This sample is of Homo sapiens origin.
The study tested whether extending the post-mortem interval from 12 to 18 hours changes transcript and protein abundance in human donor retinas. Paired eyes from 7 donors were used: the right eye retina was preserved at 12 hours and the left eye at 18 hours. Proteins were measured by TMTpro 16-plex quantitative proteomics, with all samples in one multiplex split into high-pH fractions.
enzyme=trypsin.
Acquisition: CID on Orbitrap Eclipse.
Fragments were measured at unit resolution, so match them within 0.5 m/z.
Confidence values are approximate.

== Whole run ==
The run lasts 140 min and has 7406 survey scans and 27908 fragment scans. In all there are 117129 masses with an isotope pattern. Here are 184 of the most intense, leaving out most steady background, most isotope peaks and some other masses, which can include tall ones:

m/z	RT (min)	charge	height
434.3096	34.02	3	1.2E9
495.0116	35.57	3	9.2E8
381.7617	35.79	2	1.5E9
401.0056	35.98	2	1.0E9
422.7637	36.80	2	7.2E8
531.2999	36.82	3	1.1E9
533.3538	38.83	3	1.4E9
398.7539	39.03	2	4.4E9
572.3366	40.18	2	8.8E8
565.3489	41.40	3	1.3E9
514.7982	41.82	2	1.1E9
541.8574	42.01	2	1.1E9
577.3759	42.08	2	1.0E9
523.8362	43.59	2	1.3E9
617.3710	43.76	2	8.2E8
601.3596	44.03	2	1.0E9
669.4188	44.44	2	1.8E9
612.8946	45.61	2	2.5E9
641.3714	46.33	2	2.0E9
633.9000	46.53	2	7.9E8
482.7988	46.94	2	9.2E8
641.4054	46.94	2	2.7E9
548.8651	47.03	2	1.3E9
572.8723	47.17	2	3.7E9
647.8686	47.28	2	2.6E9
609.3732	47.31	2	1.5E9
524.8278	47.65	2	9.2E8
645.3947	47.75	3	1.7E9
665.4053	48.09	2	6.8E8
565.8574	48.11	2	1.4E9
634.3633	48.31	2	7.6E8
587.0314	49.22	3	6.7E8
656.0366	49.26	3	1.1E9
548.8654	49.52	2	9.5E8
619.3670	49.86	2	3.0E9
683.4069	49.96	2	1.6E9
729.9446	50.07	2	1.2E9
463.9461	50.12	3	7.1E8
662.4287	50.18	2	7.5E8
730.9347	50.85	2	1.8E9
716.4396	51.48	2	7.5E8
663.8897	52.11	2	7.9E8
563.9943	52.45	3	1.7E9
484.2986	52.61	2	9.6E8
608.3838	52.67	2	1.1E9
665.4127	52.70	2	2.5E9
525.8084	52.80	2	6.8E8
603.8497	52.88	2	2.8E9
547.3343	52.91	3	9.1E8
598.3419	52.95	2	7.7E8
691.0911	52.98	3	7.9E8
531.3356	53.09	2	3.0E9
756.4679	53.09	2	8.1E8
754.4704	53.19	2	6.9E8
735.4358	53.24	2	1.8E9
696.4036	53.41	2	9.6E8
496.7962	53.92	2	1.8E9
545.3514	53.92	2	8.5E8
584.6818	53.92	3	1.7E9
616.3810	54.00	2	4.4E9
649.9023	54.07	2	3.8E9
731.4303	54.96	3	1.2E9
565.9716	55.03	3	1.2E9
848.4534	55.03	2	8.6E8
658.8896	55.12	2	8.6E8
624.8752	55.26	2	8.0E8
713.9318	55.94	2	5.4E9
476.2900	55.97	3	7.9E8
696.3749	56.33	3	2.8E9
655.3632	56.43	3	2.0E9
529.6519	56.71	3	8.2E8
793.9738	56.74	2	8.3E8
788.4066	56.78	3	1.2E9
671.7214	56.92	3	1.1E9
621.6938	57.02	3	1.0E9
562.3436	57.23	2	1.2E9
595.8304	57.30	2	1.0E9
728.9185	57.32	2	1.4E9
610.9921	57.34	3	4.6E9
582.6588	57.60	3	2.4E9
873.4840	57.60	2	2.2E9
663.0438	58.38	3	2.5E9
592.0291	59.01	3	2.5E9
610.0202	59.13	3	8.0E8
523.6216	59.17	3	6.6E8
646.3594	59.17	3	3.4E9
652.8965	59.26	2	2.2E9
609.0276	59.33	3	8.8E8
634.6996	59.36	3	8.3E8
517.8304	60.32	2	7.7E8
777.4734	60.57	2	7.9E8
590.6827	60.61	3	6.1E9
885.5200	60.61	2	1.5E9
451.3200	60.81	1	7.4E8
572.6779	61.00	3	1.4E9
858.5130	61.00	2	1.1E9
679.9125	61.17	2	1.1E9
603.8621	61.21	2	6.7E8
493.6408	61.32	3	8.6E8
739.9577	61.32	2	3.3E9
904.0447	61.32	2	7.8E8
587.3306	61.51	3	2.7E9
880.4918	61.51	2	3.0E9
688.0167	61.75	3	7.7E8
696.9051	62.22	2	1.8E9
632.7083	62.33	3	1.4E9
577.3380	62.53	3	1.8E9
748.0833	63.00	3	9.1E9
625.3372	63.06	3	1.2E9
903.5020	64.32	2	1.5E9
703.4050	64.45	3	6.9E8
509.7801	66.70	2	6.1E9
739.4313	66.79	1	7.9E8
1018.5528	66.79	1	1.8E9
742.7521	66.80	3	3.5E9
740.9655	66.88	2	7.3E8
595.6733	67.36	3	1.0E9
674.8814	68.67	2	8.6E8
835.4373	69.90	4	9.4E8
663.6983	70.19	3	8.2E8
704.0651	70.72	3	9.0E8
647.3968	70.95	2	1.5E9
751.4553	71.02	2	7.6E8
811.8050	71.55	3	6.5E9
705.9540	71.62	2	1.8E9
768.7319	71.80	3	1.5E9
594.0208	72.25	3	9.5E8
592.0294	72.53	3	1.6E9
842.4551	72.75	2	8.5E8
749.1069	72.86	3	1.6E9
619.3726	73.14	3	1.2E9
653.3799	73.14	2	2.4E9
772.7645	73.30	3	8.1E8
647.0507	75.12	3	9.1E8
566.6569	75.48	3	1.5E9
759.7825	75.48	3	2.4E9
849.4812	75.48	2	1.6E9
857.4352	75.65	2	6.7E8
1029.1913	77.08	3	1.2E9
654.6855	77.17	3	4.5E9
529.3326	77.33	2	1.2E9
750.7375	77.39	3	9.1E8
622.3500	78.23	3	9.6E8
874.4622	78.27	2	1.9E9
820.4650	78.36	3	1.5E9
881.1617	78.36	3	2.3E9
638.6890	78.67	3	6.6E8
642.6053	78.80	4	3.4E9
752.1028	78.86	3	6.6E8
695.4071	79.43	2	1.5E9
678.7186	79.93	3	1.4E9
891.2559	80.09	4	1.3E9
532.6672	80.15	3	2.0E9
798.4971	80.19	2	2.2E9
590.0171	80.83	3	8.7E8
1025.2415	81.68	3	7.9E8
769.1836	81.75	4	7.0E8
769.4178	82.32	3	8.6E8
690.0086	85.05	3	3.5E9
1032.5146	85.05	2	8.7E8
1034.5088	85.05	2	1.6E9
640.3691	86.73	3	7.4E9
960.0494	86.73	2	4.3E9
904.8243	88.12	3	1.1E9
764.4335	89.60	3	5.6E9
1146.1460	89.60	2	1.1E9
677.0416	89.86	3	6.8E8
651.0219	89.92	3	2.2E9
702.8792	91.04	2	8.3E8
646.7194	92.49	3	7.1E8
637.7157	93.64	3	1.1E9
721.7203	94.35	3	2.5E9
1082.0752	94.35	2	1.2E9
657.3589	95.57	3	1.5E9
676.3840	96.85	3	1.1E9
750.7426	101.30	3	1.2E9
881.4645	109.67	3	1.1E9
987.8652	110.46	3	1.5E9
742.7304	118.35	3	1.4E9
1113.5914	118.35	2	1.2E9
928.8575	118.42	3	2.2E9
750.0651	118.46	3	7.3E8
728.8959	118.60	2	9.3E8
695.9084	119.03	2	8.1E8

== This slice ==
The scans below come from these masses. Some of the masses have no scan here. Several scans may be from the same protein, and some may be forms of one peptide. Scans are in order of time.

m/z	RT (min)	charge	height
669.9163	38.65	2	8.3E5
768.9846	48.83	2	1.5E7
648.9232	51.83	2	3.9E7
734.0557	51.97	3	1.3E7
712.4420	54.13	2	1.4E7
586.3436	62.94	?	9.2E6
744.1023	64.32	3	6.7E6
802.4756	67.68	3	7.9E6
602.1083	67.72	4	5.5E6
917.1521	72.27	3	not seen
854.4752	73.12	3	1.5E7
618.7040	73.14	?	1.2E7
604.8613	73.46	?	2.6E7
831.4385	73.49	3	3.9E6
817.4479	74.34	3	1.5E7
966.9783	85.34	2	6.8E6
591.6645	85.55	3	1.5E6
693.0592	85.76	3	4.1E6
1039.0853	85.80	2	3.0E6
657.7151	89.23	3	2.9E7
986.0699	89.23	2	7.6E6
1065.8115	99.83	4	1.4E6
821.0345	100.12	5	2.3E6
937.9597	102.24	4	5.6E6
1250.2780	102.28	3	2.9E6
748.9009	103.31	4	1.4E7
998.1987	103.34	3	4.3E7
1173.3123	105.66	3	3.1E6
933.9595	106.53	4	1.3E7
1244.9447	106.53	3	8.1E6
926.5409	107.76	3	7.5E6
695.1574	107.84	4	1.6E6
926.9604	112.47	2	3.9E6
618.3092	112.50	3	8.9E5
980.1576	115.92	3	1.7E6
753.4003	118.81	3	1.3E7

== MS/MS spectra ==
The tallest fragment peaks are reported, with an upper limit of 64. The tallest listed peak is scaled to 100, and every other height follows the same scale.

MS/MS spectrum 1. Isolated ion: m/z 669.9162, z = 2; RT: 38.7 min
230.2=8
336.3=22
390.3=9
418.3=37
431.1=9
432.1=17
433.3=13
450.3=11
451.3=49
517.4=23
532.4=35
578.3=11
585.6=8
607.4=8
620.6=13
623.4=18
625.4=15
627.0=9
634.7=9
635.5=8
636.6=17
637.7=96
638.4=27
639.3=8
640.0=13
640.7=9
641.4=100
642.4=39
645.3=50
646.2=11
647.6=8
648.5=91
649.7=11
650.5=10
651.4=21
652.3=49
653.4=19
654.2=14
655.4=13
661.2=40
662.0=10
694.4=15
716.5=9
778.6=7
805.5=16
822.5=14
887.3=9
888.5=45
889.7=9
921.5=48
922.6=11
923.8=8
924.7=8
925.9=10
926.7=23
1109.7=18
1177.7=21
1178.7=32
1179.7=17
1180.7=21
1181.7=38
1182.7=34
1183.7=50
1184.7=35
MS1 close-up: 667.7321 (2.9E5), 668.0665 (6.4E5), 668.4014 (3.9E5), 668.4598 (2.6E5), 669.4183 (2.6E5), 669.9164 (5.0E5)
Explained peaks: 451.3 = y1 +K[TMTpro], 623.4 = y3 +GD, 694.4 = y4 +A, 822.5 = y5 +Q, 921.5 = y6 +V, 418.3 = b1 +[TMTpro]-I, 517.4 = b2 +V, 716.5 = b4 +QA, 888.5 = b6 +GD, 805.5 = y5-NH3, 390.3 = a1, 661.2 = parent-H2O^2, 889.7 = b6+i, 922.6 = y6+i
Match: [TMTpro]-IVQAGDK[TMTpro]
Probability: 90%
Runners-up: [TMTpro]-LVQAGDK[TMTpro] (5%)
From: Mitochondrial adenyl nucleotide antiporter SLC25A25 (SLC25A25, Q6KCM7) (or a close relative)

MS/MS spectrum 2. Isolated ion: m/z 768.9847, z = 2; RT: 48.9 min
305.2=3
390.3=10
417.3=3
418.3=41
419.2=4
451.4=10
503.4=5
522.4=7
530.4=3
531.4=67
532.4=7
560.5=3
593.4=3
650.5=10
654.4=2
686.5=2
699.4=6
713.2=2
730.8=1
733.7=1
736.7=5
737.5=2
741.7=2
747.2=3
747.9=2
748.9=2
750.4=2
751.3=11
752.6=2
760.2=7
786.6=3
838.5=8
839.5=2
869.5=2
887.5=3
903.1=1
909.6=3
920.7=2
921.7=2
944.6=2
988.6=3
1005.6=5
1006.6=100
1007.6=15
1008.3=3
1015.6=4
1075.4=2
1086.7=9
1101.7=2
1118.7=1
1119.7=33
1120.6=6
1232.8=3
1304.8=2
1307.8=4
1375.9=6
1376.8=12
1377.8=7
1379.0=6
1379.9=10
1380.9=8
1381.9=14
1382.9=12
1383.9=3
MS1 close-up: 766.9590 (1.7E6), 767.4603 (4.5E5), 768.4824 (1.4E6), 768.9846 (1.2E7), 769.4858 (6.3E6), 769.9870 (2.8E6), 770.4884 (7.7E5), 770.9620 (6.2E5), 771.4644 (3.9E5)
Explained peaks: 451.4 = y1 +K[TMTpro], 522.4 = y2 +A, 593.4 = y3 +A, 1005.6 = y7, 503.4 = y7^2, 1119.7 = y8 +N, 560.5 = y8^2, 418.3 = b1 +[TMTpro]-I, 532.4 = b2 +N, 944.6 = b6, 1015.6 = b7 +A, 1086.7 = b8 +A, 988.6 = y7-NH3, 1101.7 = y8-H2O, 390.3 = a1, 760.2 = parent-H2O^2, 419.2 = b1+i, 1120.6 = y8+i
Match: [TMTpro]-INEVLAAAK[TMTpro]
Probability: 95%
From: Centrosomal protein of 152 kDa (CEP152, O94986)

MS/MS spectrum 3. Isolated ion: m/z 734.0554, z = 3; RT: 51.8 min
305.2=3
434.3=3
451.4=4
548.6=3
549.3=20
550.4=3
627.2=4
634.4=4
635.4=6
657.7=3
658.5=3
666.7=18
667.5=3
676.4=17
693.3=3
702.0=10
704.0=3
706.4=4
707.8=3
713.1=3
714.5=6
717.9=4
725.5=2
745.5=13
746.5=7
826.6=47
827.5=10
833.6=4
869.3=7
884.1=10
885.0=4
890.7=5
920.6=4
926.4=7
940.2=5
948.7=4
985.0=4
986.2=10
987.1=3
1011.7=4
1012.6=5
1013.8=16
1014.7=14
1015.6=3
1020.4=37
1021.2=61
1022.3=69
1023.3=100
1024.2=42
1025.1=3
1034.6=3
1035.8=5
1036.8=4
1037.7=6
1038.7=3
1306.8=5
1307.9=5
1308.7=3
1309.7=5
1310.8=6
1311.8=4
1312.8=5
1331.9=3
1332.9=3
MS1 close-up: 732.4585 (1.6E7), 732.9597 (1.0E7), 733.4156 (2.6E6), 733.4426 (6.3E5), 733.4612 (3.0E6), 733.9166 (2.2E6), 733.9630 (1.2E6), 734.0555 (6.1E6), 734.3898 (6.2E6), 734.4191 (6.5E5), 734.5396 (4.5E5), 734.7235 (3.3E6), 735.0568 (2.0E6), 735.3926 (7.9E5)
Explained peaks: 745.5 = y6, 1331.9 = y9 +PGK[TMTpro], 666.7 = y9^2, 826.6 = y11^2 +C[Carbamidomethyl]C[Carbamidomethyl], 884.1 = y12^2 +D, 434.3 = b1 +[TMTpro]-E, 549.3 = b2 +D, 869.3 = b4 +C[Carbamidomethyl]C[Carbamidomethyl], 1023.3 = b6 +PG, 833.6 = b9^2 +K[TMTpro]PL, 890.7 = b10^2 +N, 940.2 = b11^2 +V, 1013.8 = b12^2 +F, 305.2 = y2-NH3, 550.4 = b2+i, 1024.2 = b6+i
Match: [TMTpro]-EDC[Carbamidomethyl]C[Carbamidomethyl]PGK[TMTpro]PLNVFR
Probability: 99%
From: Leucine--tRNA ligase, cytoplasmic (LARS1, Q9P2J5)

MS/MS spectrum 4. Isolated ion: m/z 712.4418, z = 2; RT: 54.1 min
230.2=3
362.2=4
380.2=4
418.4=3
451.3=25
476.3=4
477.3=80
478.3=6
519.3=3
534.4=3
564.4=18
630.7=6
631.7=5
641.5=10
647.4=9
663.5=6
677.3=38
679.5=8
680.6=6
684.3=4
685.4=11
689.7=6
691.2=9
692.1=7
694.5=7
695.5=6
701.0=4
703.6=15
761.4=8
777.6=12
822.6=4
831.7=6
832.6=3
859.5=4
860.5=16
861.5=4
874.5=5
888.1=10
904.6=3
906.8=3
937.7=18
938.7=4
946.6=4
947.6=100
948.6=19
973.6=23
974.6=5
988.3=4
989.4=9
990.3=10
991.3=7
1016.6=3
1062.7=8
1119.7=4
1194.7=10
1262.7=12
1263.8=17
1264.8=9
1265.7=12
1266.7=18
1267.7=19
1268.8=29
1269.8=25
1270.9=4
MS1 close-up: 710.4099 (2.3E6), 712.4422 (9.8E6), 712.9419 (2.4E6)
Explained peaks: 451.3 = y1 +K[TMTpro], 564.4 = y2 +L, 663.5 = y3 +V, 777.6 = y4 +N, 947.6 = y6 +GI, 1062.7 = y7 +N[Deamidated], 362.2 = b1 +[TMTpro]-G, 477.3 = b2 +N[Deamidated], 534.4 = b3 +G, 647.4 = b4 +I, 761.4 = b5 +N, 860.5 = b6 +V, 973.6 = b7 +L, 703.6 = parent-H2O^2, 478.3 = b2+i, 861.5 = b6+i, 948.6 = y6+i, 974.6 = b7+i
Match: [TMTpro]-GN[Deamidated]GINVLK[TMTpro]
Probability: 98%
From: Mitochondrial adenyl nucleotide antiporter SLC25A25 (SLC25A25, Q6KCM7) (or a close relative)

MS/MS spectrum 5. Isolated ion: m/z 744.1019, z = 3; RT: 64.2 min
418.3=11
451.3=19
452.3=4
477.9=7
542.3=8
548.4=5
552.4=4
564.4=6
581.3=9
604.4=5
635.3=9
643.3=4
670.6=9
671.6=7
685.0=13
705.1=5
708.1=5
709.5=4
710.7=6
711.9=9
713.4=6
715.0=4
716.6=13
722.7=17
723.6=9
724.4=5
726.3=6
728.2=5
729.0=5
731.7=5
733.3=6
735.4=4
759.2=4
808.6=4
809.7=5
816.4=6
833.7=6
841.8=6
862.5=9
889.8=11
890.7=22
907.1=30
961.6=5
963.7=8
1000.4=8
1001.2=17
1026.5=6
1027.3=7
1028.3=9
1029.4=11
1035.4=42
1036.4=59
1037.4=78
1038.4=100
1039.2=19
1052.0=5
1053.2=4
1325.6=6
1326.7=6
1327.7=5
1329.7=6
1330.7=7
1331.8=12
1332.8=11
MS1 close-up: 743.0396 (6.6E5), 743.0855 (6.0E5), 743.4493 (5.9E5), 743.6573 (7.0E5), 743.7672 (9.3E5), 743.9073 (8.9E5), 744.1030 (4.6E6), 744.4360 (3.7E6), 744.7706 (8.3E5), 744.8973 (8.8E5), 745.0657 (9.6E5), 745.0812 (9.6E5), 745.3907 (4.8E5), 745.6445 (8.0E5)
Explained peaks: 451.3 = y1 +K[TMTpro], 477.9 = y3^2 +AK[TMTpro], 635.3 = y6^2 +GEE, 685.0 = y7^2 +V, 907.1 = y10^2 +WEE, 418.3 = b1 +[TMTpro]-L, 604.4 = b2 +W, 733.3 = b3 +E, 862.5 = b4 +E, 961.6 = b5 +V, 890.7 = b10^2, 452.3 = y1+i
Match: [TMTpro]-LWEEVGEEAK[TMTpro]K[TMTpro]
Probability: 99%
From: Cyclic nucleotide-gated channel beta-1 (CNGB1, Q14028)

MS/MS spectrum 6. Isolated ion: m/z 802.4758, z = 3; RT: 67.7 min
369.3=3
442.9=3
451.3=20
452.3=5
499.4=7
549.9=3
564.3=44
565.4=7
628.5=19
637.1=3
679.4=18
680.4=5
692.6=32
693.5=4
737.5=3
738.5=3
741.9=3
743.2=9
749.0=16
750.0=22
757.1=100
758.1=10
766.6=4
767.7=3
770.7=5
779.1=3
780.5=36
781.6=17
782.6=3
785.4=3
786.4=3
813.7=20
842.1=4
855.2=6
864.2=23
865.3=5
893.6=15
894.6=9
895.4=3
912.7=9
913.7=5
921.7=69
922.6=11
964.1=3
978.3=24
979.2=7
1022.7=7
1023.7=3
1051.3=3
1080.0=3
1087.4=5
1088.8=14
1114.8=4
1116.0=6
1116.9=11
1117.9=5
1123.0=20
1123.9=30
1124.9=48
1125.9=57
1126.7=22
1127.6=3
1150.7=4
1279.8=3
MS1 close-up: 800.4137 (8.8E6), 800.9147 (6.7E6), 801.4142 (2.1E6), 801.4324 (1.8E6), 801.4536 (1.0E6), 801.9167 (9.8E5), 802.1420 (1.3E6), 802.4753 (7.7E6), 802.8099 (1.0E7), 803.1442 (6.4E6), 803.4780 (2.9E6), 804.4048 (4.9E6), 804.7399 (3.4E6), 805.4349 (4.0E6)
Explained peaks: 451.3 = y1 +K[TMTpro], 564.3 = y2 +L, 679.4 = y3 +D, 780.5 = y4 +T, 893.6 = y5 +I, 1022.7 = y6 +E, 1150.7 = y7 +Q, 1279.8 = y8 +E, 737.5 = b1 +[TMTpro]-K[TMTpro], 369.3 = b1^2, 442.9 = b2^2 +F, 499.4 = b3^2 +L, 628.5 = b5^2 +EE, 692.6 = b6^2 +Q, 757.1 = b7^2 +E, 813.7 = b8^2 +I, 864.2 = b9^2 +T, 921.7 = b10^2 +D, 978.3 = b11^2 +L, 912.7 = b10-H2O^2, 452.3 = y1+i, 565.4 = y2+i, 680.4 = y3+i, 781.6 = y4+i, 894.6 = y5+i, 1023.7 = y6+i
Match: [TMTpro]-K[TMTpro]FLEEQEITDLK[TMTpro]
Probability: 99%
From: 6-phosphofructo-2-kinase/fructose-2,6-bisphosphatase 2 (PFKFB2, O60825)

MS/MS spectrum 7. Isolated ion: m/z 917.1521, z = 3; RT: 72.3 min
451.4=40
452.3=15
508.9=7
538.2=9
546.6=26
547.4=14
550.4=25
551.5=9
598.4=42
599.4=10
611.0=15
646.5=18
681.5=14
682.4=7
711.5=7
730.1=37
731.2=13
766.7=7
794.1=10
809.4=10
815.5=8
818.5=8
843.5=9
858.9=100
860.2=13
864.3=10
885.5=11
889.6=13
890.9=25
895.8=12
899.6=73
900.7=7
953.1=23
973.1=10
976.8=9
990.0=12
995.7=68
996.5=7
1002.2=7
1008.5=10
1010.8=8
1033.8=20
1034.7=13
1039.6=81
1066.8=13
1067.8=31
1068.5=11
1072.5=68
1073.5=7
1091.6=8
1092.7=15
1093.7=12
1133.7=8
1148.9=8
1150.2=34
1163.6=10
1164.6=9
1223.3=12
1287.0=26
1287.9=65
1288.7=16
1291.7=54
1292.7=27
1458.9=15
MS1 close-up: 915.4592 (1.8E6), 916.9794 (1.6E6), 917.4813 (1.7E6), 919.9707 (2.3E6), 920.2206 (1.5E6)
Explained peaks: 451.4 = y1 +K[TMTpro], 598.4 = y2 +F, 711.5 = y3 +L, 885.5 = y5 +SS, 1133.7 = y7 +TM[Oxidation], 681.5 = y9^2 +EV, 1458.9 = y10 +P, 730.1 = y10^2, 794.1 = y12^2 +GA, 858.9 = y13^2 +E, 1163.6 = b8, 1291.7 = b10 +GA, 646.5 = b10^2, 976.8 = b16^2, 1150.2 = b19^2 +SLF, 1067.8 = b18-H2O^2, 452.3 = y1+i, 599.4 = y2+i, 1164.6 = b8+i, 1292.7 = b10+i
Match: [TMTpro]-MQAQASIEGAPEVTM[Oxidation]SSLFK[TMTpro]
Probability: 99%
From: Mitochondrial adenyl nucleotide antiporter SLC25A25 (SLC25A25, Q6KCM7)

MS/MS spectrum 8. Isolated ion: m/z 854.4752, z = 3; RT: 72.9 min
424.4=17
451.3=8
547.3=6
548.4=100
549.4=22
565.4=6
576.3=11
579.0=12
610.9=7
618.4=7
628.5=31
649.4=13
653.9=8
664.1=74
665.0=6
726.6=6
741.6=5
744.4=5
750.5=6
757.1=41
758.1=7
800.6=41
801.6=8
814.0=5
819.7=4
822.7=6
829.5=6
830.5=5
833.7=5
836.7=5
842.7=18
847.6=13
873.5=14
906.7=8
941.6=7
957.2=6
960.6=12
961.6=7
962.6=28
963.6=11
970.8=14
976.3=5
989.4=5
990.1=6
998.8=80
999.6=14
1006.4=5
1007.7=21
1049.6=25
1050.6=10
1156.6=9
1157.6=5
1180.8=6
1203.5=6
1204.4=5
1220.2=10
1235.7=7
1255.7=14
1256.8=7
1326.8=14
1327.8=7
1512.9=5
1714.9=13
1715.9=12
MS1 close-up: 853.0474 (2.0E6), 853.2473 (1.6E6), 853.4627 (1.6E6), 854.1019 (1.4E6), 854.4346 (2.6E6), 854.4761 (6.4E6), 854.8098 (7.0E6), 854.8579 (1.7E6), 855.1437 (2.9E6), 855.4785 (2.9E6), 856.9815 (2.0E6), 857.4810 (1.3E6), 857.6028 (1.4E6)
Explained peaks: 451.3 = y1 +K[TMTpro], 548.4 = y2 +P, 649.4 = y3 +T, 750.5 = y4 +T, 847.6 = y5 +P, 424.4 = y5^2, 962.6 = y6 +D, 1049.6 = y7 +S, 1235.7 = y8 +W, 618.4 = y8^2, 653.9 = y9^2 +A, 576.3 = b3 +[TMTpro]-ALS, 744.4 = b5 +PA, 873.5 = b6 +E, 960.6 = b7 +S, 1156.6 = b9 +PV, 579.0 = b9^2, 1255.7 = b10 +V, 628.5 = b10^2, 1326.8 = b11 +A, 664.1 = b11^2, 1512.9 = b12 +W, 757.1 = b12^2, 800.6 = b13^2 +S, 1714.9 = b14 +D, 906.7 = b15^2 +P, 957.2 = b16^2 +T, 1007.7 = b17^2 +T, 829.5 = y5-H2O, 998.8 = b17-H2O^2, 549.4 = y2+i, 961.6 = b7+i, 963.6 = y6+i, 1050.6 = y7+i, 1157.6 = b9+i, 1256.8 = b10+i, 1327.8 = b11+i, 1715.9 = b14+i
Match: [TMTpro]-ALSPAESPVVAWSDPTTPK[TMTpro]
Probability: 99%
From: Cyclic nucleotide-gated channel beta-1 (CNGB1, Q14028)

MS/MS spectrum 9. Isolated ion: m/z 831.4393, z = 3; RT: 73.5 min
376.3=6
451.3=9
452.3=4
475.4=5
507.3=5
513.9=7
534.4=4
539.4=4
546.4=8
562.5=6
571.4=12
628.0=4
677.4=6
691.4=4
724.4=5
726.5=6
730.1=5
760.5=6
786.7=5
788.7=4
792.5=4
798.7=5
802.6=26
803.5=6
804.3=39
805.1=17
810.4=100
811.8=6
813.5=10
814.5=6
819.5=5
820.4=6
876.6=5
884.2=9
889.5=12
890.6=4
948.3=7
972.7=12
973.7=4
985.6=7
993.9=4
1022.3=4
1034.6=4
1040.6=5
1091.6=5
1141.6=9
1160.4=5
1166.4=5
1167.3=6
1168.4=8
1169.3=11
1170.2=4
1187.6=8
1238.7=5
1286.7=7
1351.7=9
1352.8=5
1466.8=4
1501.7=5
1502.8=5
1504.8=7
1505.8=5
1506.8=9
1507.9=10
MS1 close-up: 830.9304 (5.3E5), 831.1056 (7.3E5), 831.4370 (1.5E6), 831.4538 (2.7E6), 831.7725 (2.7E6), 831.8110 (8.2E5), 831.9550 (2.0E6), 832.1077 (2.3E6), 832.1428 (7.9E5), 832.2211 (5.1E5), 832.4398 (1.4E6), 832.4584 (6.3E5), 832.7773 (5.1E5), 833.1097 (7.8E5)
Explained peaks: 451.3 = y1 +K[TMTpro], 726.5 = y3 +QM[Oxidation], 889.5 = y4 +Y, 513.9 = y5^2 +H, 1141.6 = y6 +N[Deamidated], 571.4 = y6^2, 730.1 = y9^2 +GFL, 786.7 = y10^2 +L, 507.3 = b2 +[TMTpro]-SD, 691.4 = b4 +AL, 820.4 = b5 +E, 1034.6 = b7 +TL, 1091.6 = b8 +G, 546.4 = b8^2, 1238.7 = b9 +F, 1351.7 = b10 +L, 1466.8 = b11 +N[Deamidated], 802.6 = b12^2 +H, 884.2 = b13^2 +Y, 890.6 = y4+i, 1352.8 = b10+i
Match: [TMTpro]-SDALETLGFLN[Deamidated]HYQM[Oxidation]K[TMTpro]
Probability: 98%
From: Heterogeneous nuclear ribonucleoprotein L (HNRNPL, P14866)

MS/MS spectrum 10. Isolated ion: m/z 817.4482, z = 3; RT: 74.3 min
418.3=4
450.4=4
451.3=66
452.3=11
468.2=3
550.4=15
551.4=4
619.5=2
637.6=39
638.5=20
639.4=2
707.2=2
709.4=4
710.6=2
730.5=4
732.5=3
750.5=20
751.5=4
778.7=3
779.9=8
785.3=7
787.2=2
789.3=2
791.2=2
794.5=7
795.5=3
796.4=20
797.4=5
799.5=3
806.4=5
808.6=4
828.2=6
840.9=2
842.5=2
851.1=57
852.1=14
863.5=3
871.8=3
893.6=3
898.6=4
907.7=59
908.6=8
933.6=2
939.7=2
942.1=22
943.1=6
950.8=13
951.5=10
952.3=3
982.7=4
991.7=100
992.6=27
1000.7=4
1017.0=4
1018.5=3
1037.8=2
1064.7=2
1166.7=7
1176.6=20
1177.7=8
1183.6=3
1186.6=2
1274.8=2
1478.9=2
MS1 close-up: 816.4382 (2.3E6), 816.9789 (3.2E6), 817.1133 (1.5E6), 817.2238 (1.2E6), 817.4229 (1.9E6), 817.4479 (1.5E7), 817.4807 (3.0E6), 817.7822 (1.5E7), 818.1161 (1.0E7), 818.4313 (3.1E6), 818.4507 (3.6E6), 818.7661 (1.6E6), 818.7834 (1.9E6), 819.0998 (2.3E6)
Explained peaks: 451.3 = y1 +K[TMTpro], 550.4 = y2 +V, 750.5 = y4 +LS, 991.7 = y6 +QI, 1274.8 = y9 +PGE, 828.2 = y13^2, 1017.0 = y16^2 +C[Carbamidomethyl]MS, 418.3 = b1 +[TMTpro]-I, 709.4 = b3 +C[Carbamidomethyl]M, 796.4 = b4 +S, 893.6 = b5 +P, 1176.6 = b8 +GPE, 730.5 = b11^2 +PGE, 794.5 = b12^2 +Q, 851.1 = b13^2 +I, 907.7 = b14^2 +L, 950.8 = b15^2 +S, 1000.7 = b16^2 +V, 619.5 = y3-H2O, 732.5 = y4-H2O, 942.1 = b15-H2O^2, 637.6 = b9^2 or y3, 452.3 = y1+i, 551.4 = y2+i, 710.6 = b3+i, 751.5 = y4+i, 797.4 = b4+i, 992.6 = y6+i
Match: [TMTpro]-IC[Carbamidomethyl]MSPGPEPGEQILSVK[TMTpro]
Probability: 99%
From: Cyclic nucleotide-gated channel beta-1 (CNGB1, Q14028)

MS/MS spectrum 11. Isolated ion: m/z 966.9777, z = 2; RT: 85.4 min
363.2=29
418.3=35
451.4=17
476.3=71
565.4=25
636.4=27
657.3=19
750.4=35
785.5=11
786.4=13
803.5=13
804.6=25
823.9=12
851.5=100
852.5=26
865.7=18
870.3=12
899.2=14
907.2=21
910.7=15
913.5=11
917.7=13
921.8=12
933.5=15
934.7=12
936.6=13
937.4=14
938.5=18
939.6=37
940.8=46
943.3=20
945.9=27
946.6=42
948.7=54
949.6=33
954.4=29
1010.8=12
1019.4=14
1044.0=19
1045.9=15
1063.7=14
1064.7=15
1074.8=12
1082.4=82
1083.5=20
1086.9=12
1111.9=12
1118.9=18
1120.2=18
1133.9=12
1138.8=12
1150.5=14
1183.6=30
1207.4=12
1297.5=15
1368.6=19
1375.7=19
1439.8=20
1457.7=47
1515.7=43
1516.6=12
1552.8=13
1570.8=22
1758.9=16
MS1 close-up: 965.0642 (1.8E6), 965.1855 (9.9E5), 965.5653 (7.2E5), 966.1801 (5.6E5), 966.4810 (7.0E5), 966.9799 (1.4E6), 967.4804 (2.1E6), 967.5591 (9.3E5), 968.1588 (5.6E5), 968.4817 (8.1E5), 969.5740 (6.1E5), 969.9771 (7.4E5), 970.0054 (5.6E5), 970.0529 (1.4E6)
Explained peaks: 363.2 = y3 +GMR, 476.3 = y4 +L, 870.3 = y8, 1082.4 = y10 +PD, 1183.6 = y11 +T, 1297.5 = y12 +N, 1368.6 = y13 +A, 1515.7 = y14 +F, 418.3 = b1 +[TMTpro]-I, 565.4 = b2 +F, 636.4 = b3 +A, 750.4 = b4 +N, 851.5 = b5 +T, 948.7 = b6 +P, 1063.7 = b7 +D, 1457.7 = b11, 1570.8 = b12 +L, 1758.9 = b14 +GM, 1439.8 = b11-H2O, 1552.8 = b12-H2O, 852.5 = b5+i, 949.6 = b6+i, 1083.5 = y10+i, 1516.6 = y14+i
Match: [TMTpro]-IFANTPDSGC[Trioxidation]VLGMR
Probability: 90%
From: ATP-dependent 6-phosphofructokinase, muscle type (PFKM, P08237)

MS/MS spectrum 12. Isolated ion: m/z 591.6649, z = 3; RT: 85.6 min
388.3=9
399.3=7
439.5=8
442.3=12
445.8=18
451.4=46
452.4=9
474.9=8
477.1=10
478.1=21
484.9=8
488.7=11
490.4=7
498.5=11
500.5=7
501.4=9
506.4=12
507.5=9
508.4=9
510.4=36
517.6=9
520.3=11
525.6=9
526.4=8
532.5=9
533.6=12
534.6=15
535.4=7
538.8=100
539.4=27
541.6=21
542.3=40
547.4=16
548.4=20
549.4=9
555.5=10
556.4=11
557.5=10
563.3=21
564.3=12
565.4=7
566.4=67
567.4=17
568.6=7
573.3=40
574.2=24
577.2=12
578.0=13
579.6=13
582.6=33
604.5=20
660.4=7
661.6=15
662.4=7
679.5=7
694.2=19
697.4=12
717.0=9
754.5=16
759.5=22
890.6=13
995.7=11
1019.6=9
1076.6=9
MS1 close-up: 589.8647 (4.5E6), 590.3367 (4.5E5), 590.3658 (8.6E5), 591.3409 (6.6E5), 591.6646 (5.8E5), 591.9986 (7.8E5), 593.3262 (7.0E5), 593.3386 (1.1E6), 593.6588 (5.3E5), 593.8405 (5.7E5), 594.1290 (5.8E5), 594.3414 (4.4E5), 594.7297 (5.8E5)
Explained peaks: 451.4 = y1 +K[TMTpro], 566.4 = y2 +D, 697.4 = y3 +M, 754.5 = y4 +G, 442.3 = y5^2 +E, 660.4 = b3 +[TMTpro]-LLE, 759.5 = b4 +V, 890.6 = b5 +M, 445.8 = b5^2, 1019.6 = b6 +E, 510.4 = b6^2, 1076.6 = b7 +G, 538.8 = b7^2, 604.5 = b8^2 +M, 679.5 = y3-H2O, 548.4 = y7-H2O^2 or y2-H2O, 452.4 = y1+i, 567.4 = y2+i
Match: [TMTpro]-LLEVMEGMDK[TMTpro]
Probability: 99%
From: E3 ubiquitin-protein ligase HECTD3 (HECTD3, Q5T447)

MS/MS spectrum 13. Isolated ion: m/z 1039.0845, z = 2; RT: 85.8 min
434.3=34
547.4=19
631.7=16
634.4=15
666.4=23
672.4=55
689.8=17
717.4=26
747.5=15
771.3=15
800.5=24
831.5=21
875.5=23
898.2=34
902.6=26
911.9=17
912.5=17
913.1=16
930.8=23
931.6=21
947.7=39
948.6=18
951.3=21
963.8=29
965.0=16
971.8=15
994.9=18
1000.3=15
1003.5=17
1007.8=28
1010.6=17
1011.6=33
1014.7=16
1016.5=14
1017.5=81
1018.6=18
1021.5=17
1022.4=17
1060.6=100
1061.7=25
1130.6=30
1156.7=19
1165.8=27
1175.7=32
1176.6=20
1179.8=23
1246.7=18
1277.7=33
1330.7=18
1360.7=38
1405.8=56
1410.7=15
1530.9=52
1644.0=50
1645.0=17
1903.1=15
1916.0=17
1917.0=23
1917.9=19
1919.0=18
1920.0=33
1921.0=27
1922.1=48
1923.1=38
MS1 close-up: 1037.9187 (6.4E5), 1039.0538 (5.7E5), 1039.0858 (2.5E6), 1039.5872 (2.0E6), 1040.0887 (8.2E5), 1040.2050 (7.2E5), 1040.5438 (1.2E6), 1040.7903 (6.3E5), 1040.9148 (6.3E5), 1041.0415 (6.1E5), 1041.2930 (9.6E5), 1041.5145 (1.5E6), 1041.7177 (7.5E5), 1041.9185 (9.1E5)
Explained peaks: 672.4 = y6, 800.5 = y7 +Q, 947.7 = y8 +F, 1060.6 = y9 +L, 1175.7 = y10 +D, 1246.7 = y11 +A, 1360.7 = y12 +N, 1530.9 = y14 +GL, 1644.0 = y15 +L, 434.3 = b1 +[TMTpro]-E, 547.4 = b2 +L, 717.4 = b4 +GL, 831.5 = b5 +N, 902.6 = b6 +A, 1017.5 = b7 +D, 1130.6 = b8 +L, 1277.7 = b9 +F, 1405.8 = b10 +Q, 1903.1 = b15, 948.6 = y8+i, 1018.6 = b7+i, 1061.7 = y9+i, 1176.6 = y10+i, 1645.0 = y15+i
Match: [TMTpro]-ELGLNADLFQPTSLVR
Probability: 99%
From: E3 ubiquitin-protein ligase HECTD3 (HECTD3, Q5T447)

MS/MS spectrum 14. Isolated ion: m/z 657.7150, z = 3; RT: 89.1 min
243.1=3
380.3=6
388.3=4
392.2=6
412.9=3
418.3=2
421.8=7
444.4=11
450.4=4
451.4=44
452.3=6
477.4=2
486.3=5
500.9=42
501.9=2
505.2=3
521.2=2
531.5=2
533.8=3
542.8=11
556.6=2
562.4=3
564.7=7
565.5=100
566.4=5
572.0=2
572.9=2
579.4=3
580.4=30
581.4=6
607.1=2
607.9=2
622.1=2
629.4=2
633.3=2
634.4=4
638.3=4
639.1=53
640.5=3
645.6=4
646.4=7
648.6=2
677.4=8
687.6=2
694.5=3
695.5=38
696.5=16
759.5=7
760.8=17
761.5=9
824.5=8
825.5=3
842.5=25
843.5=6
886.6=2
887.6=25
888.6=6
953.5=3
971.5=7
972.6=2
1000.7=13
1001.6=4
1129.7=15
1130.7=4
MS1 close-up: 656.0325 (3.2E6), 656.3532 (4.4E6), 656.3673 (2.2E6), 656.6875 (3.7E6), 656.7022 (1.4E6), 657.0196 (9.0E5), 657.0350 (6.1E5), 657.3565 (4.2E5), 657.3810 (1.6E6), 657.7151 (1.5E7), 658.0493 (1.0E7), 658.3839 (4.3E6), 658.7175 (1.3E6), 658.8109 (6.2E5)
Explained peaks: 451.4 = y1 +K[TMTpro], 580.4 = y2 +E, 695.5 = y3 +D, 842.5 = y4 +F, 421.8 = y4^2, 971.5 = y5 +E, 486.3 = y5^2, 542.8 = y6^2 +L, 418.3 = b1 +[TMTpro]-I, 531.5 = b2 +L, 646.4 = b3 +D, 759.5 = b4 +L, 887.6 = b5 +Q, 444.4 = b5^2, 1000.7 = b6 +L, 500.9 = b6^2, 1129.7 = b7 +E, 565.5 = b7^2, 639.1 = b8^2 +F, 760.8 = b10^2 +DE, 562.4 = y2-H2O, 677.4 = y3-H2O, 824.5 = y4-H2O, 953.5 = y5-H2O, 452.3 = y1+i, 581.4 = y2+i, 843.5 = y4+i, 888.6 = b5+i, 972.6 = y5+i, 1001.6 = b6+i, 1130.7 = b7+i
Match: [TMTpro]-ILDLQLEFDEK[TMTpro]
Probability: 99%
From: Leucine--tRNA ligase, cytoplasmic (LARS1, Q9P2J5)

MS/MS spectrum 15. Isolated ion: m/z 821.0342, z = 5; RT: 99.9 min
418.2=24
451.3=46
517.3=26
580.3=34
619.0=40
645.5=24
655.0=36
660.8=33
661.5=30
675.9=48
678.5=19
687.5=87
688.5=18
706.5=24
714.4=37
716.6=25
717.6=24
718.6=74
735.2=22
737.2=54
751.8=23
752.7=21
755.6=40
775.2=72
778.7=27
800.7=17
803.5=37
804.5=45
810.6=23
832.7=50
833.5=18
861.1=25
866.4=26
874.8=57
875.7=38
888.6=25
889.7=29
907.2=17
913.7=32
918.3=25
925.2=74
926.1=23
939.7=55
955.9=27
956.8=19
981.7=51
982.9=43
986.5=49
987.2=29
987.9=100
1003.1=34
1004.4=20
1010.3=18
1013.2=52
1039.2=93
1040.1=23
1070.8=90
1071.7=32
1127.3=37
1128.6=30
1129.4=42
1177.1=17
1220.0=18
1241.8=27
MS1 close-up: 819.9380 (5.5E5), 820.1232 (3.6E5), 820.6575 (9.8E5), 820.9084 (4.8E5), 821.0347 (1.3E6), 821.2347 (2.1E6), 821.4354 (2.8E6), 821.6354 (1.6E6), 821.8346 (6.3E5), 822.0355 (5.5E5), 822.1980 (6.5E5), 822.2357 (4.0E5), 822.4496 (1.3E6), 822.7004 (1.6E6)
Against scan 1, this peptide measures about 2762.32 Da heavier. Shared peaks include that scan's b1, b2, b4, b6 and y1.
Explained peaks: 451.3 = y1 +K[TMTpro], 580.3 = y2 +E, 619.0 = y7^2, 687.5 = y8^2 +H, 810.6 = y10^2 +FV, 1013.2 = y13^2 +FEE, 675.9 = y13^3, 1070.8 = y14^2 +D, 714.4 = y14^3, 1127.3 = y15^2 +L, 751.8 = y15^3, 1220.0 = y17^2 +GQ, 889.7 = y19^3 +LD, 418.2 = b1 +[TMTpro]-I, 517.3 = b2 +V, 645.5 = b3 +Q, 716.6 = b4 +A, 888.6 = b6 +GD, 718.6 = b8^2 +K[TMTpro]D, 775.2 = b9^2 +L, 861.1 = b11^2 +DG, 925.2 = b12^2 +Q, 981.7 = b13^2 +L, 1039.2 = b14^2 +D, 1177.1 = b16^2 +FE, 1241.8 = b17^2 +E, 832.7 = b10^2 or y4, 1129.4 = y23^3 or b24^3
Match: [TMTpro]-IVQAGDK[TMTpro]DLDGQLDFEEFVHYLQDHEK[TMTpro]
Probability: 99%
From: Mitochondrial adenyl nucleotide antiporter SLC25A25 (SLC25A25, Q6KCM7)

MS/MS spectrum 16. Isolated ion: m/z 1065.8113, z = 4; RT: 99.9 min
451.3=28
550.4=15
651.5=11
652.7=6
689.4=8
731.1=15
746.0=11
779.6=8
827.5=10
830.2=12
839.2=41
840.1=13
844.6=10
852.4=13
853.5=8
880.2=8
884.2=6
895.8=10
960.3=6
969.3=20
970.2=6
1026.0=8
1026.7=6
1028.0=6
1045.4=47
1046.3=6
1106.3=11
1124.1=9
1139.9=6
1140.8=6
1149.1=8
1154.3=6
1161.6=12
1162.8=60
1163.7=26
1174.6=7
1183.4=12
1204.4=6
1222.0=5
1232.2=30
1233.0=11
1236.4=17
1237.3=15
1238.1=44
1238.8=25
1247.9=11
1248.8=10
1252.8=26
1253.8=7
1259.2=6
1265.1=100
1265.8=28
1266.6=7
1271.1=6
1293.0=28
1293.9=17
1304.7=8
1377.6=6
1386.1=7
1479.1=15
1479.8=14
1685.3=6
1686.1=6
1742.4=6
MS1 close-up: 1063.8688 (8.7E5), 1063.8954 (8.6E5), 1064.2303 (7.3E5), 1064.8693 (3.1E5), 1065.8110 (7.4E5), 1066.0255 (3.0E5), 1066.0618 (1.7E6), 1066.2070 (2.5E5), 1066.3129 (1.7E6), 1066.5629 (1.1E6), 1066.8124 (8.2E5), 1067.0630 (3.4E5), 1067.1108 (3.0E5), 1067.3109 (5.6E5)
Explained peaks: 451.3 = y1 +K[TMTpro], 550.4 = y2 +V, 651.5 = y3 +T, 779.6 = y4 +Q, 731.1 = y10^2, 839.2 = y12^2 +SE, 895.8 = y13^2 +I, 969.3 = y14^2 +F, 1139.9 = y17^2 +NNI, 1183.4 = y18^2 +S, 1247.9 = y19^2 +E, 1386.1 = y21^2 +YL, 852.4 = b5, 746.0 = b11^2, 827.5 = b12^2 +Y, 1106.3 = b17^2, 1162.8 = b18^2 +I, 1236.4 = b19^2 +F, 1293.0 = b20^2 +I, 1479.1 = b23^2 +SER, 1238.8 = y19-H2O^2, 1304.7 = y9 or y20^2, 853.5 = b5+i
Match: [TMTpro]-C[Carbamidomethyl]VAGC[Carbamidomethyl]PGLEELYLESNNIFISERPTDVLQTVK[TMTpro]
Probability: 99%
From: Tubulin-specific chaperone E (TBCE, Q15813)

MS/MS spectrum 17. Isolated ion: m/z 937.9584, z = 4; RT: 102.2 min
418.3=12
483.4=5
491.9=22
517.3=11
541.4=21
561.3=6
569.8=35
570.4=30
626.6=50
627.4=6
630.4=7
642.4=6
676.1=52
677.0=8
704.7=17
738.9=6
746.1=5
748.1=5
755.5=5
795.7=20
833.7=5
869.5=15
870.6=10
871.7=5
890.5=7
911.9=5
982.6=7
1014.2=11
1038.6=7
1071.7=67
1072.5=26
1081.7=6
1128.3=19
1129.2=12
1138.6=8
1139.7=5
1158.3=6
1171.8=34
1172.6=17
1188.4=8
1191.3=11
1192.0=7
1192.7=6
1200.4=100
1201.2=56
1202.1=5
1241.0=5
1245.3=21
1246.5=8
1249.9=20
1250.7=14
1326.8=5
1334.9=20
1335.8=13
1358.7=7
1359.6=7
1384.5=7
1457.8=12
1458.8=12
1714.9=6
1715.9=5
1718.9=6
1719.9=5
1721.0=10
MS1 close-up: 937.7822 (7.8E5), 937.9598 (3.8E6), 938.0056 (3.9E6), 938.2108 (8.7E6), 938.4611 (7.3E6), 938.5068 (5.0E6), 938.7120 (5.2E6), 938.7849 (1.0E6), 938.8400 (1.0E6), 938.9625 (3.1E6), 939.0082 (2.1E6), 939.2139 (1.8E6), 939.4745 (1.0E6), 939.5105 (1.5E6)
Explained peaks: 746.1 = y14^2, 1014.2 = y18^2, 1071.7 = y19^2 +D, 1128.3 = y20^2 +I, 1171.8 = y21^2 +S, 1249.9 = y23^2 +VG, 833.7 = y23^3, 1334.9 = y25^2 +GL, 642.4 = b3 +[TMTpro]-SSY, 755.5 = b4 +L, 869.5 = b5 +N, 982.6 = b6 +I, 491.9 = b6^2, 1081.7 = b7 +V, 541.4 = b7^2, 1138.6 = b8 +G, 569.8 = b8^2, 626.6 = b9^2 +L, 704.7 = b11^2 +VG, 1191.3 = y22-H2O^2, 676.1 = b10^2 or y18^3, 1200.4 = y22^2 or b20-H2O^2, 870.6 = b5+i, 1139.7 = b8+i
Match: [TMTpro]-SSYLNIVGLVGSIDNDFC[Carbamidomethyl]GTDM[Oxidation]TIGTDSALHR
Probability: 90%
From: ATP-dependent 6-phosphofructokinase, muscle type (PFKM, P08237)

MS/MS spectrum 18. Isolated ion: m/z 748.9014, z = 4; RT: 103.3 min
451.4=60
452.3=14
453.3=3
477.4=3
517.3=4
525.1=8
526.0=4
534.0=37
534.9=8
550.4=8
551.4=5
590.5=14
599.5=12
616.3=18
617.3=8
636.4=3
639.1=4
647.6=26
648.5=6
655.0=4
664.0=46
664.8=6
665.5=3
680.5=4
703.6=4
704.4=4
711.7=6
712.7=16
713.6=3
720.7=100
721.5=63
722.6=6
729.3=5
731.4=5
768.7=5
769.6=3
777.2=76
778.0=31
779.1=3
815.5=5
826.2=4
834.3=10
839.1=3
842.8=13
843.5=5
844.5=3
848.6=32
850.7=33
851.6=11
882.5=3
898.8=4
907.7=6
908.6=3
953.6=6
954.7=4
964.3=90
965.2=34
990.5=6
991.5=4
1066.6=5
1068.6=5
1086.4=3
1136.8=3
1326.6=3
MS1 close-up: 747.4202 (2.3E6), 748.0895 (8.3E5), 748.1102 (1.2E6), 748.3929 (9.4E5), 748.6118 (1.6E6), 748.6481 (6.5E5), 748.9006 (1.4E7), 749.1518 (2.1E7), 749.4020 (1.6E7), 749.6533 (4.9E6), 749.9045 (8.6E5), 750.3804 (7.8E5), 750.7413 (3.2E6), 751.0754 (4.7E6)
Explained peaks: 451.4 = y1 +K[TMTpro], 550.4 = y2 +V, 1066.6 = y7, 534.0 = y7^2, 590.5 = y8^2 +I, 647.6 = y9^2 +N, 834.3 = y12^2 +LLF, 680.5 = b3 +[TMTpro]-FVE, 882.5 = b5 +SD, 953.6 = b6 +A, 1068.6 = b7 +D, 599.5 = b8^2 +E, 1326.6 = b9 +E, 664.0 = b9^2, 777.2 = b11^2 +LL, 850.7 = b12^2 +F, 964.3 = b14^2 +NI, 704.4 = y4-NH3, 720.7 = b10^2 or y10^2, 954.7 = b6+i
Match: [TMTpro]-FVESDADEELLFNIPFTGNVK[TMTpro]
Probability: 99%
From: PITH domain-containing protein 1 (PITHD1, Q9GZP4)

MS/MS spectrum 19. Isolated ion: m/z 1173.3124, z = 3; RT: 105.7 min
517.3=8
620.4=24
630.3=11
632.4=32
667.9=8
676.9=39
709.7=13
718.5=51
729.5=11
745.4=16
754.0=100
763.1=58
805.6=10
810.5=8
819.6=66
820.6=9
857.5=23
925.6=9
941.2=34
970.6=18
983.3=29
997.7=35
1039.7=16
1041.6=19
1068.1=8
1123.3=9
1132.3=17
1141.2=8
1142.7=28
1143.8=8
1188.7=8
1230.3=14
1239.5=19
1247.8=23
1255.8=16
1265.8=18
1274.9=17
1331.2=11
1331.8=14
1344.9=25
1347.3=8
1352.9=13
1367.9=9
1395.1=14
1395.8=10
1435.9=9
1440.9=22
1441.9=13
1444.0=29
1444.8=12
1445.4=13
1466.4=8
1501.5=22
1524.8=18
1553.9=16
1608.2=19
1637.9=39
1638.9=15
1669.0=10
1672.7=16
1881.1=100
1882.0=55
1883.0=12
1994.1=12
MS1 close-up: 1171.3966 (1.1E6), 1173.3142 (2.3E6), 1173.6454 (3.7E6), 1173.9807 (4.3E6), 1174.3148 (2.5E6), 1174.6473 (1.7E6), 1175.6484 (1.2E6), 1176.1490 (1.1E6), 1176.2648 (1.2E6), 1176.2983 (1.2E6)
Explained peaks: 517.3 = y4, 630.3 = y5 +L, 729.5 = y6 +V, 857.5 = y7 +Q, 970.6 = y8 +L, 1041.6 = y9 +A, 1142.7 = y10 +T, 1255.8 = y11 +L, 1440.9 = y13 +GQ, 1553.9 = y14 +L, 1669.0 = y15 +D, 1881.1 = y17 +PD, 941.2 = y17^2, 1994.1 = y18 +L, 1444.0 = y26^2, 632.4 = b3 +[TMTpro]-VLD, 745.4 = b4 +L, 620.4 = b8^2, 1352.9 = b9 +L, 676.9 = b9^2, 1524.8 = b11 +TA, 763.1 = b11^2, 1637.9 = b12 +L, 819.6 = b12^2, 925.6 = b14^2 +PD, 983.3 = b15^2 +D, 1039.7 = b16^2 +L, 1068.1 = b17^2 +G, 1132.3 = b18^2 +Q, 1188.7 = b19^2 +L, 1239.5 = b20^2 +T, 1274.9 = b21^2 +A, 1331.2 = b22^2 +L, 1395.1 = b23^2 +Q, 1608.2 = b27^2, 1672.7 = b28^2 +E, 810.5 = b12-H2O^2, 1123.3 = b18-H2O^2, 1230.3 = b20-H2O^2, 1265.8 = b21-H2O^2, 997.7 = y18^2 or b6, 1435.9 = b24-H2O^2 or b10-H2O, 1501.5 = b25^2 or y27^2, 1143.8 = y10+i, 1441.9 = y13+i, 1638.9 = b12+i, 1882.0 = y17+i
Match: [TMTpro]-VLDLHDNQLTALPDDLGQLTALQVLNVER
Probability: 99%
From: E3 ubiquitin-protein ligase LRSAM1 (LRSAM1, Q6UWE0)

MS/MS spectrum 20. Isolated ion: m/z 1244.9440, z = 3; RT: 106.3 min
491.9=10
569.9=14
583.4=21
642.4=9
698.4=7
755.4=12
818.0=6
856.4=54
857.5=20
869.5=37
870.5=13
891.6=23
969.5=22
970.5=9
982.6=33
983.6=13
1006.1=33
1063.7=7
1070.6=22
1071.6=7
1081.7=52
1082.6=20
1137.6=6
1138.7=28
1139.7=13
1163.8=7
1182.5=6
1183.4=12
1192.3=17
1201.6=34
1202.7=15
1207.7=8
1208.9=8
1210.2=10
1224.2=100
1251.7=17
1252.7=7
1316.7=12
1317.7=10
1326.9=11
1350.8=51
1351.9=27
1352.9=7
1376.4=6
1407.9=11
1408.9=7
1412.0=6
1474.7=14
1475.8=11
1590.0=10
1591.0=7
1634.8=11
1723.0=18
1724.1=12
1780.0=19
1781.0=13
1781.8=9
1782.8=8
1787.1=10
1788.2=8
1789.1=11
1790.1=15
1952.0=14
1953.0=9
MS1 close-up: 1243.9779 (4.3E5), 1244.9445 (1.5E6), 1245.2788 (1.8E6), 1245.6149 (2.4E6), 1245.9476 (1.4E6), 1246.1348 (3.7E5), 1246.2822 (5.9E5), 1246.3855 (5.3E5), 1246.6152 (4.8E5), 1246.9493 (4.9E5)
Relative to scan 17, the neutral mass is about 15.99 Da lighter. Recurring here: that scan's b3, b4, b5, b6, b6^2, b7, b8 and b8^2. Moved by the same mass, divided by the ion's charge: scan 17's y18^2 to 1006.1, y21^2 to 1163.8, y25^2 to 1326.9.
Explained peaks: 583.4 = y5, 698.4 = y6 +D, 856.4 = y8 +GT, 969.5 = y9 +I, 1070.6 = y10 +T, 1201.6 = y11 +M, 1316.7 = y12 +D, 1474.7 = y14 +GT, 1634.8 = y15 +C[Carbamidomethyl], 818.0 = y15^2, 891.6 = y16^2 +F, 1006.1 = y18^2 +ND, 1163.8 = y21^2 +SID, 1192.3 = y22^2 +G, 1326.9 = y25^2 +GLV, 1376.4 = y26^2 +V, 642.4 = b3 +[TMTpro]-SSY, 755.4 = b4 +L, 869.5 = b5 +N, 982.6 = b6 +I, 491.9 = b6^2, 1081.7 = b7 +V, 1138.7 = b8 +G, 569.9 = b8^2, 1251.7 = b9 +L, 1350.8 = b10 +V, 1407.9 = b11 +G, 1723.0 = b14 +SID, 1952.0 = b16 +ND, 1780.0 = b31^2, 1590.0 = b13-H2O, 857.5 = y8+i, 870.5 = b5+i, 970.5 = y9+i, 983.6 = b6+i, 1071.6 = y10+i, 1082.6 = b7+i, 1139.7 = b8+i, 1202.7 = y11+i, 1252.7 = b9+i, 1317.7 = y12+i, 1351.9 = b10+i, 1408.9 = b11+i, 1475.8 = y14+i, 1724.1 = b14+i, 1953.0 = b16+i
Match: [TMTpro]-SSYLNIVGLVGSIDNDFC[Carbamidomethyl]GTDMTIGTDSALHR
Probability: 99%
From: ATP-dependent 6-phosphofructokinase, muscle type (PFKM, P08237)

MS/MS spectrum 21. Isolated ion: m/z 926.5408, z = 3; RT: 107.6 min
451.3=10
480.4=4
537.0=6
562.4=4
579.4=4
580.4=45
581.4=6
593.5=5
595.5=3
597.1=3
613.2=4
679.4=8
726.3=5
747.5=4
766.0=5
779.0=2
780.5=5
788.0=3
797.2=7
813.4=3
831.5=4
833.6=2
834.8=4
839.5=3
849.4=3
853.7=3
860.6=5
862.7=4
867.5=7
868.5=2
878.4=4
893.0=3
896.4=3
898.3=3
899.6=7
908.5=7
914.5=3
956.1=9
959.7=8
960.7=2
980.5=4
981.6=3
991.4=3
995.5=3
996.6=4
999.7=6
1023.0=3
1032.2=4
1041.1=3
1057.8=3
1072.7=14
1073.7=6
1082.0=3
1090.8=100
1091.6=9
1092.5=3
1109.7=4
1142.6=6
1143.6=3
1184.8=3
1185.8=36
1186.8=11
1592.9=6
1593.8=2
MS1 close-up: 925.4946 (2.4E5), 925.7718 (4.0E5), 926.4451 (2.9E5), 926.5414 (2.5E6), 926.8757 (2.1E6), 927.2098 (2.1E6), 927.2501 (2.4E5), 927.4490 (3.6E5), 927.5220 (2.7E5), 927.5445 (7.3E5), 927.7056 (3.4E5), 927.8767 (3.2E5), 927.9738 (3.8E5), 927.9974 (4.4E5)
Explained peaks: 451.3 = y1 +K[TMTpro], 580.4 = y2 +E, 679.4 = y3 +V, 780.5 = y4 +T, 867.5 = y5 +S, 1109.7 = y7 +EL, 1592.9 = y12, 797.2 = y12^2, 747.5 = b4, 860.6 = b5 +L, 1185.8 = b8 +VLL, 899.6 = b14^2, 956.1 = b15^2 +L, 999.7 = b16^2 +S, 562.4 = y2-H2O, 1090.8 = b18-H2O^2, 1072.7 = b7 or y17^2, 581.4 = y2+i, 868.5 = y5+i, 1186.8 = b8+i, 1593.8 = y12+i
Match: [TMTpro]-ELSLLVLLPDDGVELSTVEK[TMTpro]
Probability: 99%
From: Serpin B9 (SERPINB9, P50453)

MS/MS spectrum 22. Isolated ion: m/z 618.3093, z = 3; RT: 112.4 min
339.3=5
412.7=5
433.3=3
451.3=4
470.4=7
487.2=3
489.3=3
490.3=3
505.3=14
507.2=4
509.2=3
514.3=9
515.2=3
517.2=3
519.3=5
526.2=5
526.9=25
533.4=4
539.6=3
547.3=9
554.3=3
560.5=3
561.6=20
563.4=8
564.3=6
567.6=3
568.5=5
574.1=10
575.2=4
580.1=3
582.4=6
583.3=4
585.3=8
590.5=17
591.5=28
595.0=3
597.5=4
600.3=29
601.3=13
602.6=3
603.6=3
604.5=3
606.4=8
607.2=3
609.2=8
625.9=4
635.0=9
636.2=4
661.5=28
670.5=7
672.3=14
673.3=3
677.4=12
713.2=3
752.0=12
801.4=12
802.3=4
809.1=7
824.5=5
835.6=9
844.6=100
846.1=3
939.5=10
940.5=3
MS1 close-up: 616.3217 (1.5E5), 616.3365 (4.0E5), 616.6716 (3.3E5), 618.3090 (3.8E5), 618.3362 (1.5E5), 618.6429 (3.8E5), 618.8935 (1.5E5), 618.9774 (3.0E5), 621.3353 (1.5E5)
Explained peaks: 514.3 = y4, 585.3 = y5 +A, 672.3 = y6 +S, 801.4 = y7 +E, 433.3 = b1 +[TMTpro]-Q, 677.4 = b3 +ML, 824.5 = b4 +F, 939.5 = b5 +D, 526.9 = b6^2 +L, 591.5 = b7^2 +E, 635.0 = b8^2 +S, 752.0 = b10^2 +AY, 844.6 = b12^2 +NA, 547.3 = b2-NH3, 661.5 = b9-H2O^2, 835.6 = b12-H2O^2, 515.2 = y4+i, 673.3 = y6+i, 802.3 = y7+i, 940.5 = b5+i
Match: [TMTpro]-QMLFDLESAYNAF
Probability: 90%
From: Vacuolar protein sorting-associated protein 28 homolog (VPS28, Q9UK41)

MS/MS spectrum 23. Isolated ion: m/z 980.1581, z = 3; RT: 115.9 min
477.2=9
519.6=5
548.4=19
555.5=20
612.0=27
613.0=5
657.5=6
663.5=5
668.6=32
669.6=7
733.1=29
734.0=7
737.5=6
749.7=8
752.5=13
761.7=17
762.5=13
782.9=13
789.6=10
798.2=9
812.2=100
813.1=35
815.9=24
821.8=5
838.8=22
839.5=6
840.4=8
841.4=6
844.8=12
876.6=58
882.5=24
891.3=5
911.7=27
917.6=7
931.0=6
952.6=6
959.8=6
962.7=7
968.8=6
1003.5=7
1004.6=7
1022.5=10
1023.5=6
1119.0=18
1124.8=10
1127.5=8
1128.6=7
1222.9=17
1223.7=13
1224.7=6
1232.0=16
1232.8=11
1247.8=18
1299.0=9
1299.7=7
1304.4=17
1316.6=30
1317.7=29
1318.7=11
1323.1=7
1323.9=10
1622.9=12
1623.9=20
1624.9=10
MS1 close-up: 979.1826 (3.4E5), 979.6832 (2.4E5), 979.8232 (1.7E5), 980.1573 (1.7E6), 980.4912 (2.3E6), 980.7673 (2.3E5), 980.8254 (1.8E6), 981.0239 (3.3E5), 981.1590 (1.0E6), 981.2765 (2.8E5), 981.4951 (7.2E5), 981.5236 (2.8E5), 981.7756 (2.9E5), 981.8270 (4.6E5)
Explained peaks: 477.2 = y5, 1003.5 = y10, 1316.6 = y13 +PDT, 737.5 = b4, 555.5 = b8^2, 612.0 = b9^2 +L, 668.6 = b10^2 +L, 733.1 = b11^2 +E, 761.7 = b12^2 +G, 1622.9 = b13 +T, 812.2 = b13^2, 968.8 = b16^2 +PDT, 1232.0 = b21^2, 1299.7 = y13-NH3, 1222.9 = b21-H2O^2 or b9, 1317.7 = y13+i
Match: [TMTpro]-M[Oxidation]GVEAVMALLEGTPDTPAC[Carbamidomethyl]VVSLSGN
Probability: 35%
Runners-up: [TMTpro]-MGVEAVM[Oxidation]ALLEGTPDTPAC[Carbamidomethyl]VVSLSGN (20%)
From: ATP-dependent 6-phosphofructokinase, muscle type (PFKM, P08237), if the peptide is right

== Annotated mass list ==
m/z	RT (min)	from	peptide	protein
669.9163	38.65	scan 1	[TMTpro]-IVQAGDK[TMTpro]	SLC25A25 (or a close relative)
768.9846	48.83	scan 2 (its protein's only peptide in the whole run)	[TMTpro]-INEVLAAAK[TMTpro]	CEP152 (rests on one peptide)
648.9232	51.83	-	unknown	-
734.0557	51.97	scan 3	[TMTpro]-EDC[Carbamidomethyl]C[Carbamidomethyl]PGK[TMTpro]PLNVFR	LARS1
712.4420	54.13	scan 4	[TMTpro]-GN[Deamidated]GINVLK[TMTpro]	SLC25A25 (or a close relative)
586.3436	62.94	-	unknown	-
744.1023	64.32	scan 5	[TMTpro]-LWEEVGEEAK[TMTpro]K[TMTpro]	CNGB1
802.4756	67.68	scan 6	[TMTpro]-K[TMTpro]FLEEQEITDLK[TMTpro]	PFKFB2
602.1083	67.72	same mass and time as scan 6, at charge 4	[TMTpro]-K[TMTpro]FLEEQEITDLK[TMTpro]	PFKFB2
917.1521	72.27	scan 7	[TMTpro]-MQAQASIEGAPEVTM[Oxidation]SSLFK[TMTpro]	SLC25A25
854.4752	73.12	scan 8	[TMTpro]-ALSPAESPVVAWSDPTTPK[TMTpro]	CNGB1
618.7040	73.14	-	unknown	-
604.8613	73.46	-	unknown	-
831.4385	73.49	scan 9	[TMTpro]-SDALETLGFLN[Deamidated]HYQM[Oxidation]K[TMTpro]	HNRNPL
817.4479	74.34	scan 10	[TMTpro]-IC[Carbamidomethyl]MSPGPEPGEQILSVK[TMTpro]	CNGB1
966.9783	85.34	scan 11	[TMTpro]-IFANTPDSGC[Trioxidation]VLGMR	PFKM
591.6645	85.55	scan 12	[TMTpro]-LLEVMEGMDK[TMTpro]	HECTD3
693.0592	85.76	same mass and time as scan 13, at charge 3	[TMTpro]-ELGLNADLFQPTSLVR	HECTD3
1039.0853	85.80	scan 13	[TMTpro]-ELGLNADLFQPTSLVR	HECTD3
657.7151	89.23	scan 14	[TMTpro]-ILDLQLEFDEK[TMTpro]	LARS1
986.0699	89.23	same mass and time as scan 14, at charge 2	[TMTpro]-ILDLQLEFDEK[TMTpro]	LARS1
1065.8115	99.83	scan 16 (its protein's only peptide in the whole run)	[TMTpro]-C[Carbamidomethyl]VAGC[Carbamidomethyl]PGLEELYLESNNIFISERPTDVLQTVK[TMTpro]	TBCE (rests on one peptide)
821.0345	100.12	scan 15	[TMTpro]-IVQAGDK[TMTpro]DLDGQLDFEEFVHYLQDHEK[TMTpro]	SLC25A25
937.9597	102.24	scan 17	[TMTpro]-SSYLNIVGLVGSIDNDFC[Carbamidomethyl]GTDM[Oxidation]TIGTDSALHR	PFKM
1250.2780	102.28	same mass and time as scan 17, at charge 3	[TMTpro]-SSYLNIVGLVGSIDNDFC[Carbamidomethyl]GTDM[Oxidation]TIGTDSALHR	PFKM
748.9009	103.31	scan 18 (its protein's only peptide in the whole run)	[TMTpro]-FVESDADEELLFNIPFTGNVK[TMTpro]	PITHD1 (rests on one peptide)
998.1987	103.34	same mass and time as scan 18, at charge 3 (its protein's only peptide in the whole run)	[TMTpro]-FVESDADEELLFNIPFTGNVK[TMTpro]	PITHD1 (rests on one peptide)
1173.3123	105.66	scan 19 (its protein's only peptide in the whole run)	[TMTpro]-VLDLHDNQLTALPDDLGQLTALQVLNVER	LRSAM1 (rests on one peptide)
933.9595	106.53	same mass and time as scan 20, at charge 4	[TMTpro]-SSYLNIVGLVGSIDNDFC[Carbamidomethyl]GTDMTIGTDSALHR	PFKM
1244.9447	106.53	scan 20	[TMTpro]-SSYLNIVGLVGSIDNDFC[Carbamidomethyl]GTDMTIGTDSALHR	PFKM
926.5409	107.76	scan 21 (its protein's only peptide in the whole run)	[TMTpro]-ELSLLVLLPDDGVELSTVEK[TMTpro]	SERPINB9 (rests on one peptide)
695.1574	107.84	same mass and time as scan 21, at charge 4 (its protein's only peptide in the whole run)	[TMTpro]-ELSLLVLLPDDGVELSTVEK[TMTpro]	SERPINB9 (rests on one peptide)
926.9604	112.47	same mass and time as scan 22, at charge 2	[TMTpro]-QMLFDLESAYNAF	VPS28
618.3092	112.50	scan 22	[TMTpro]-QMLFDLESAYNAF	VPS28
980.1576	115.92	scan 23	[TMTpro]-M[Oxidation]GVEAVMALLEGTPDTPAC[Carbamidomethyl]VVSLSGN (only a guess)	PFKM, if the peptide is right
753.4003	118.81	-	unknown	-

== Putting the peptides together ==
- Scans 1, 4, 7 and 15: 4 peptides of Mitochondrial adenyl nucleotide antiporter SLC25A25 (SLC25A25, Q6KCM7). These scans cover residues 55-81, 245-252 and 405-424 of its 469 residues. 2 of the peptides could also come from a close relative.
- Scans 3 and 14: 2 peptides of Leucine--tRNA ligase, cytoplasmic (LARS1, Q9P2J5). These scans cover residues 1007-1017 and 1050-1062 of its 1176 residues.
- Scans 5, 8 and 10: 3 peptides of Cyclic nucleotide-gated channel beta-1 (CNGB1, Q14028). These scans cover residues 405-415, 527-545 and 1225-1241 of its 1251 residues.
- Scans 11, 17 and 20: 2 peptides of ATP-dependent 6-phosphofructokinase, muscle type (PFKM, P08237). These scans cover residues 153-184 and 700-714 of its 780 residues. Scan 23 may belong here too.
- Scans 12 and 13: 2 peptides of E3 ubiquitin-protein ligase HECTD3 (HECTD3, Q5T447). These scans cover residues 377-392 and 648-657 of its 861 residues.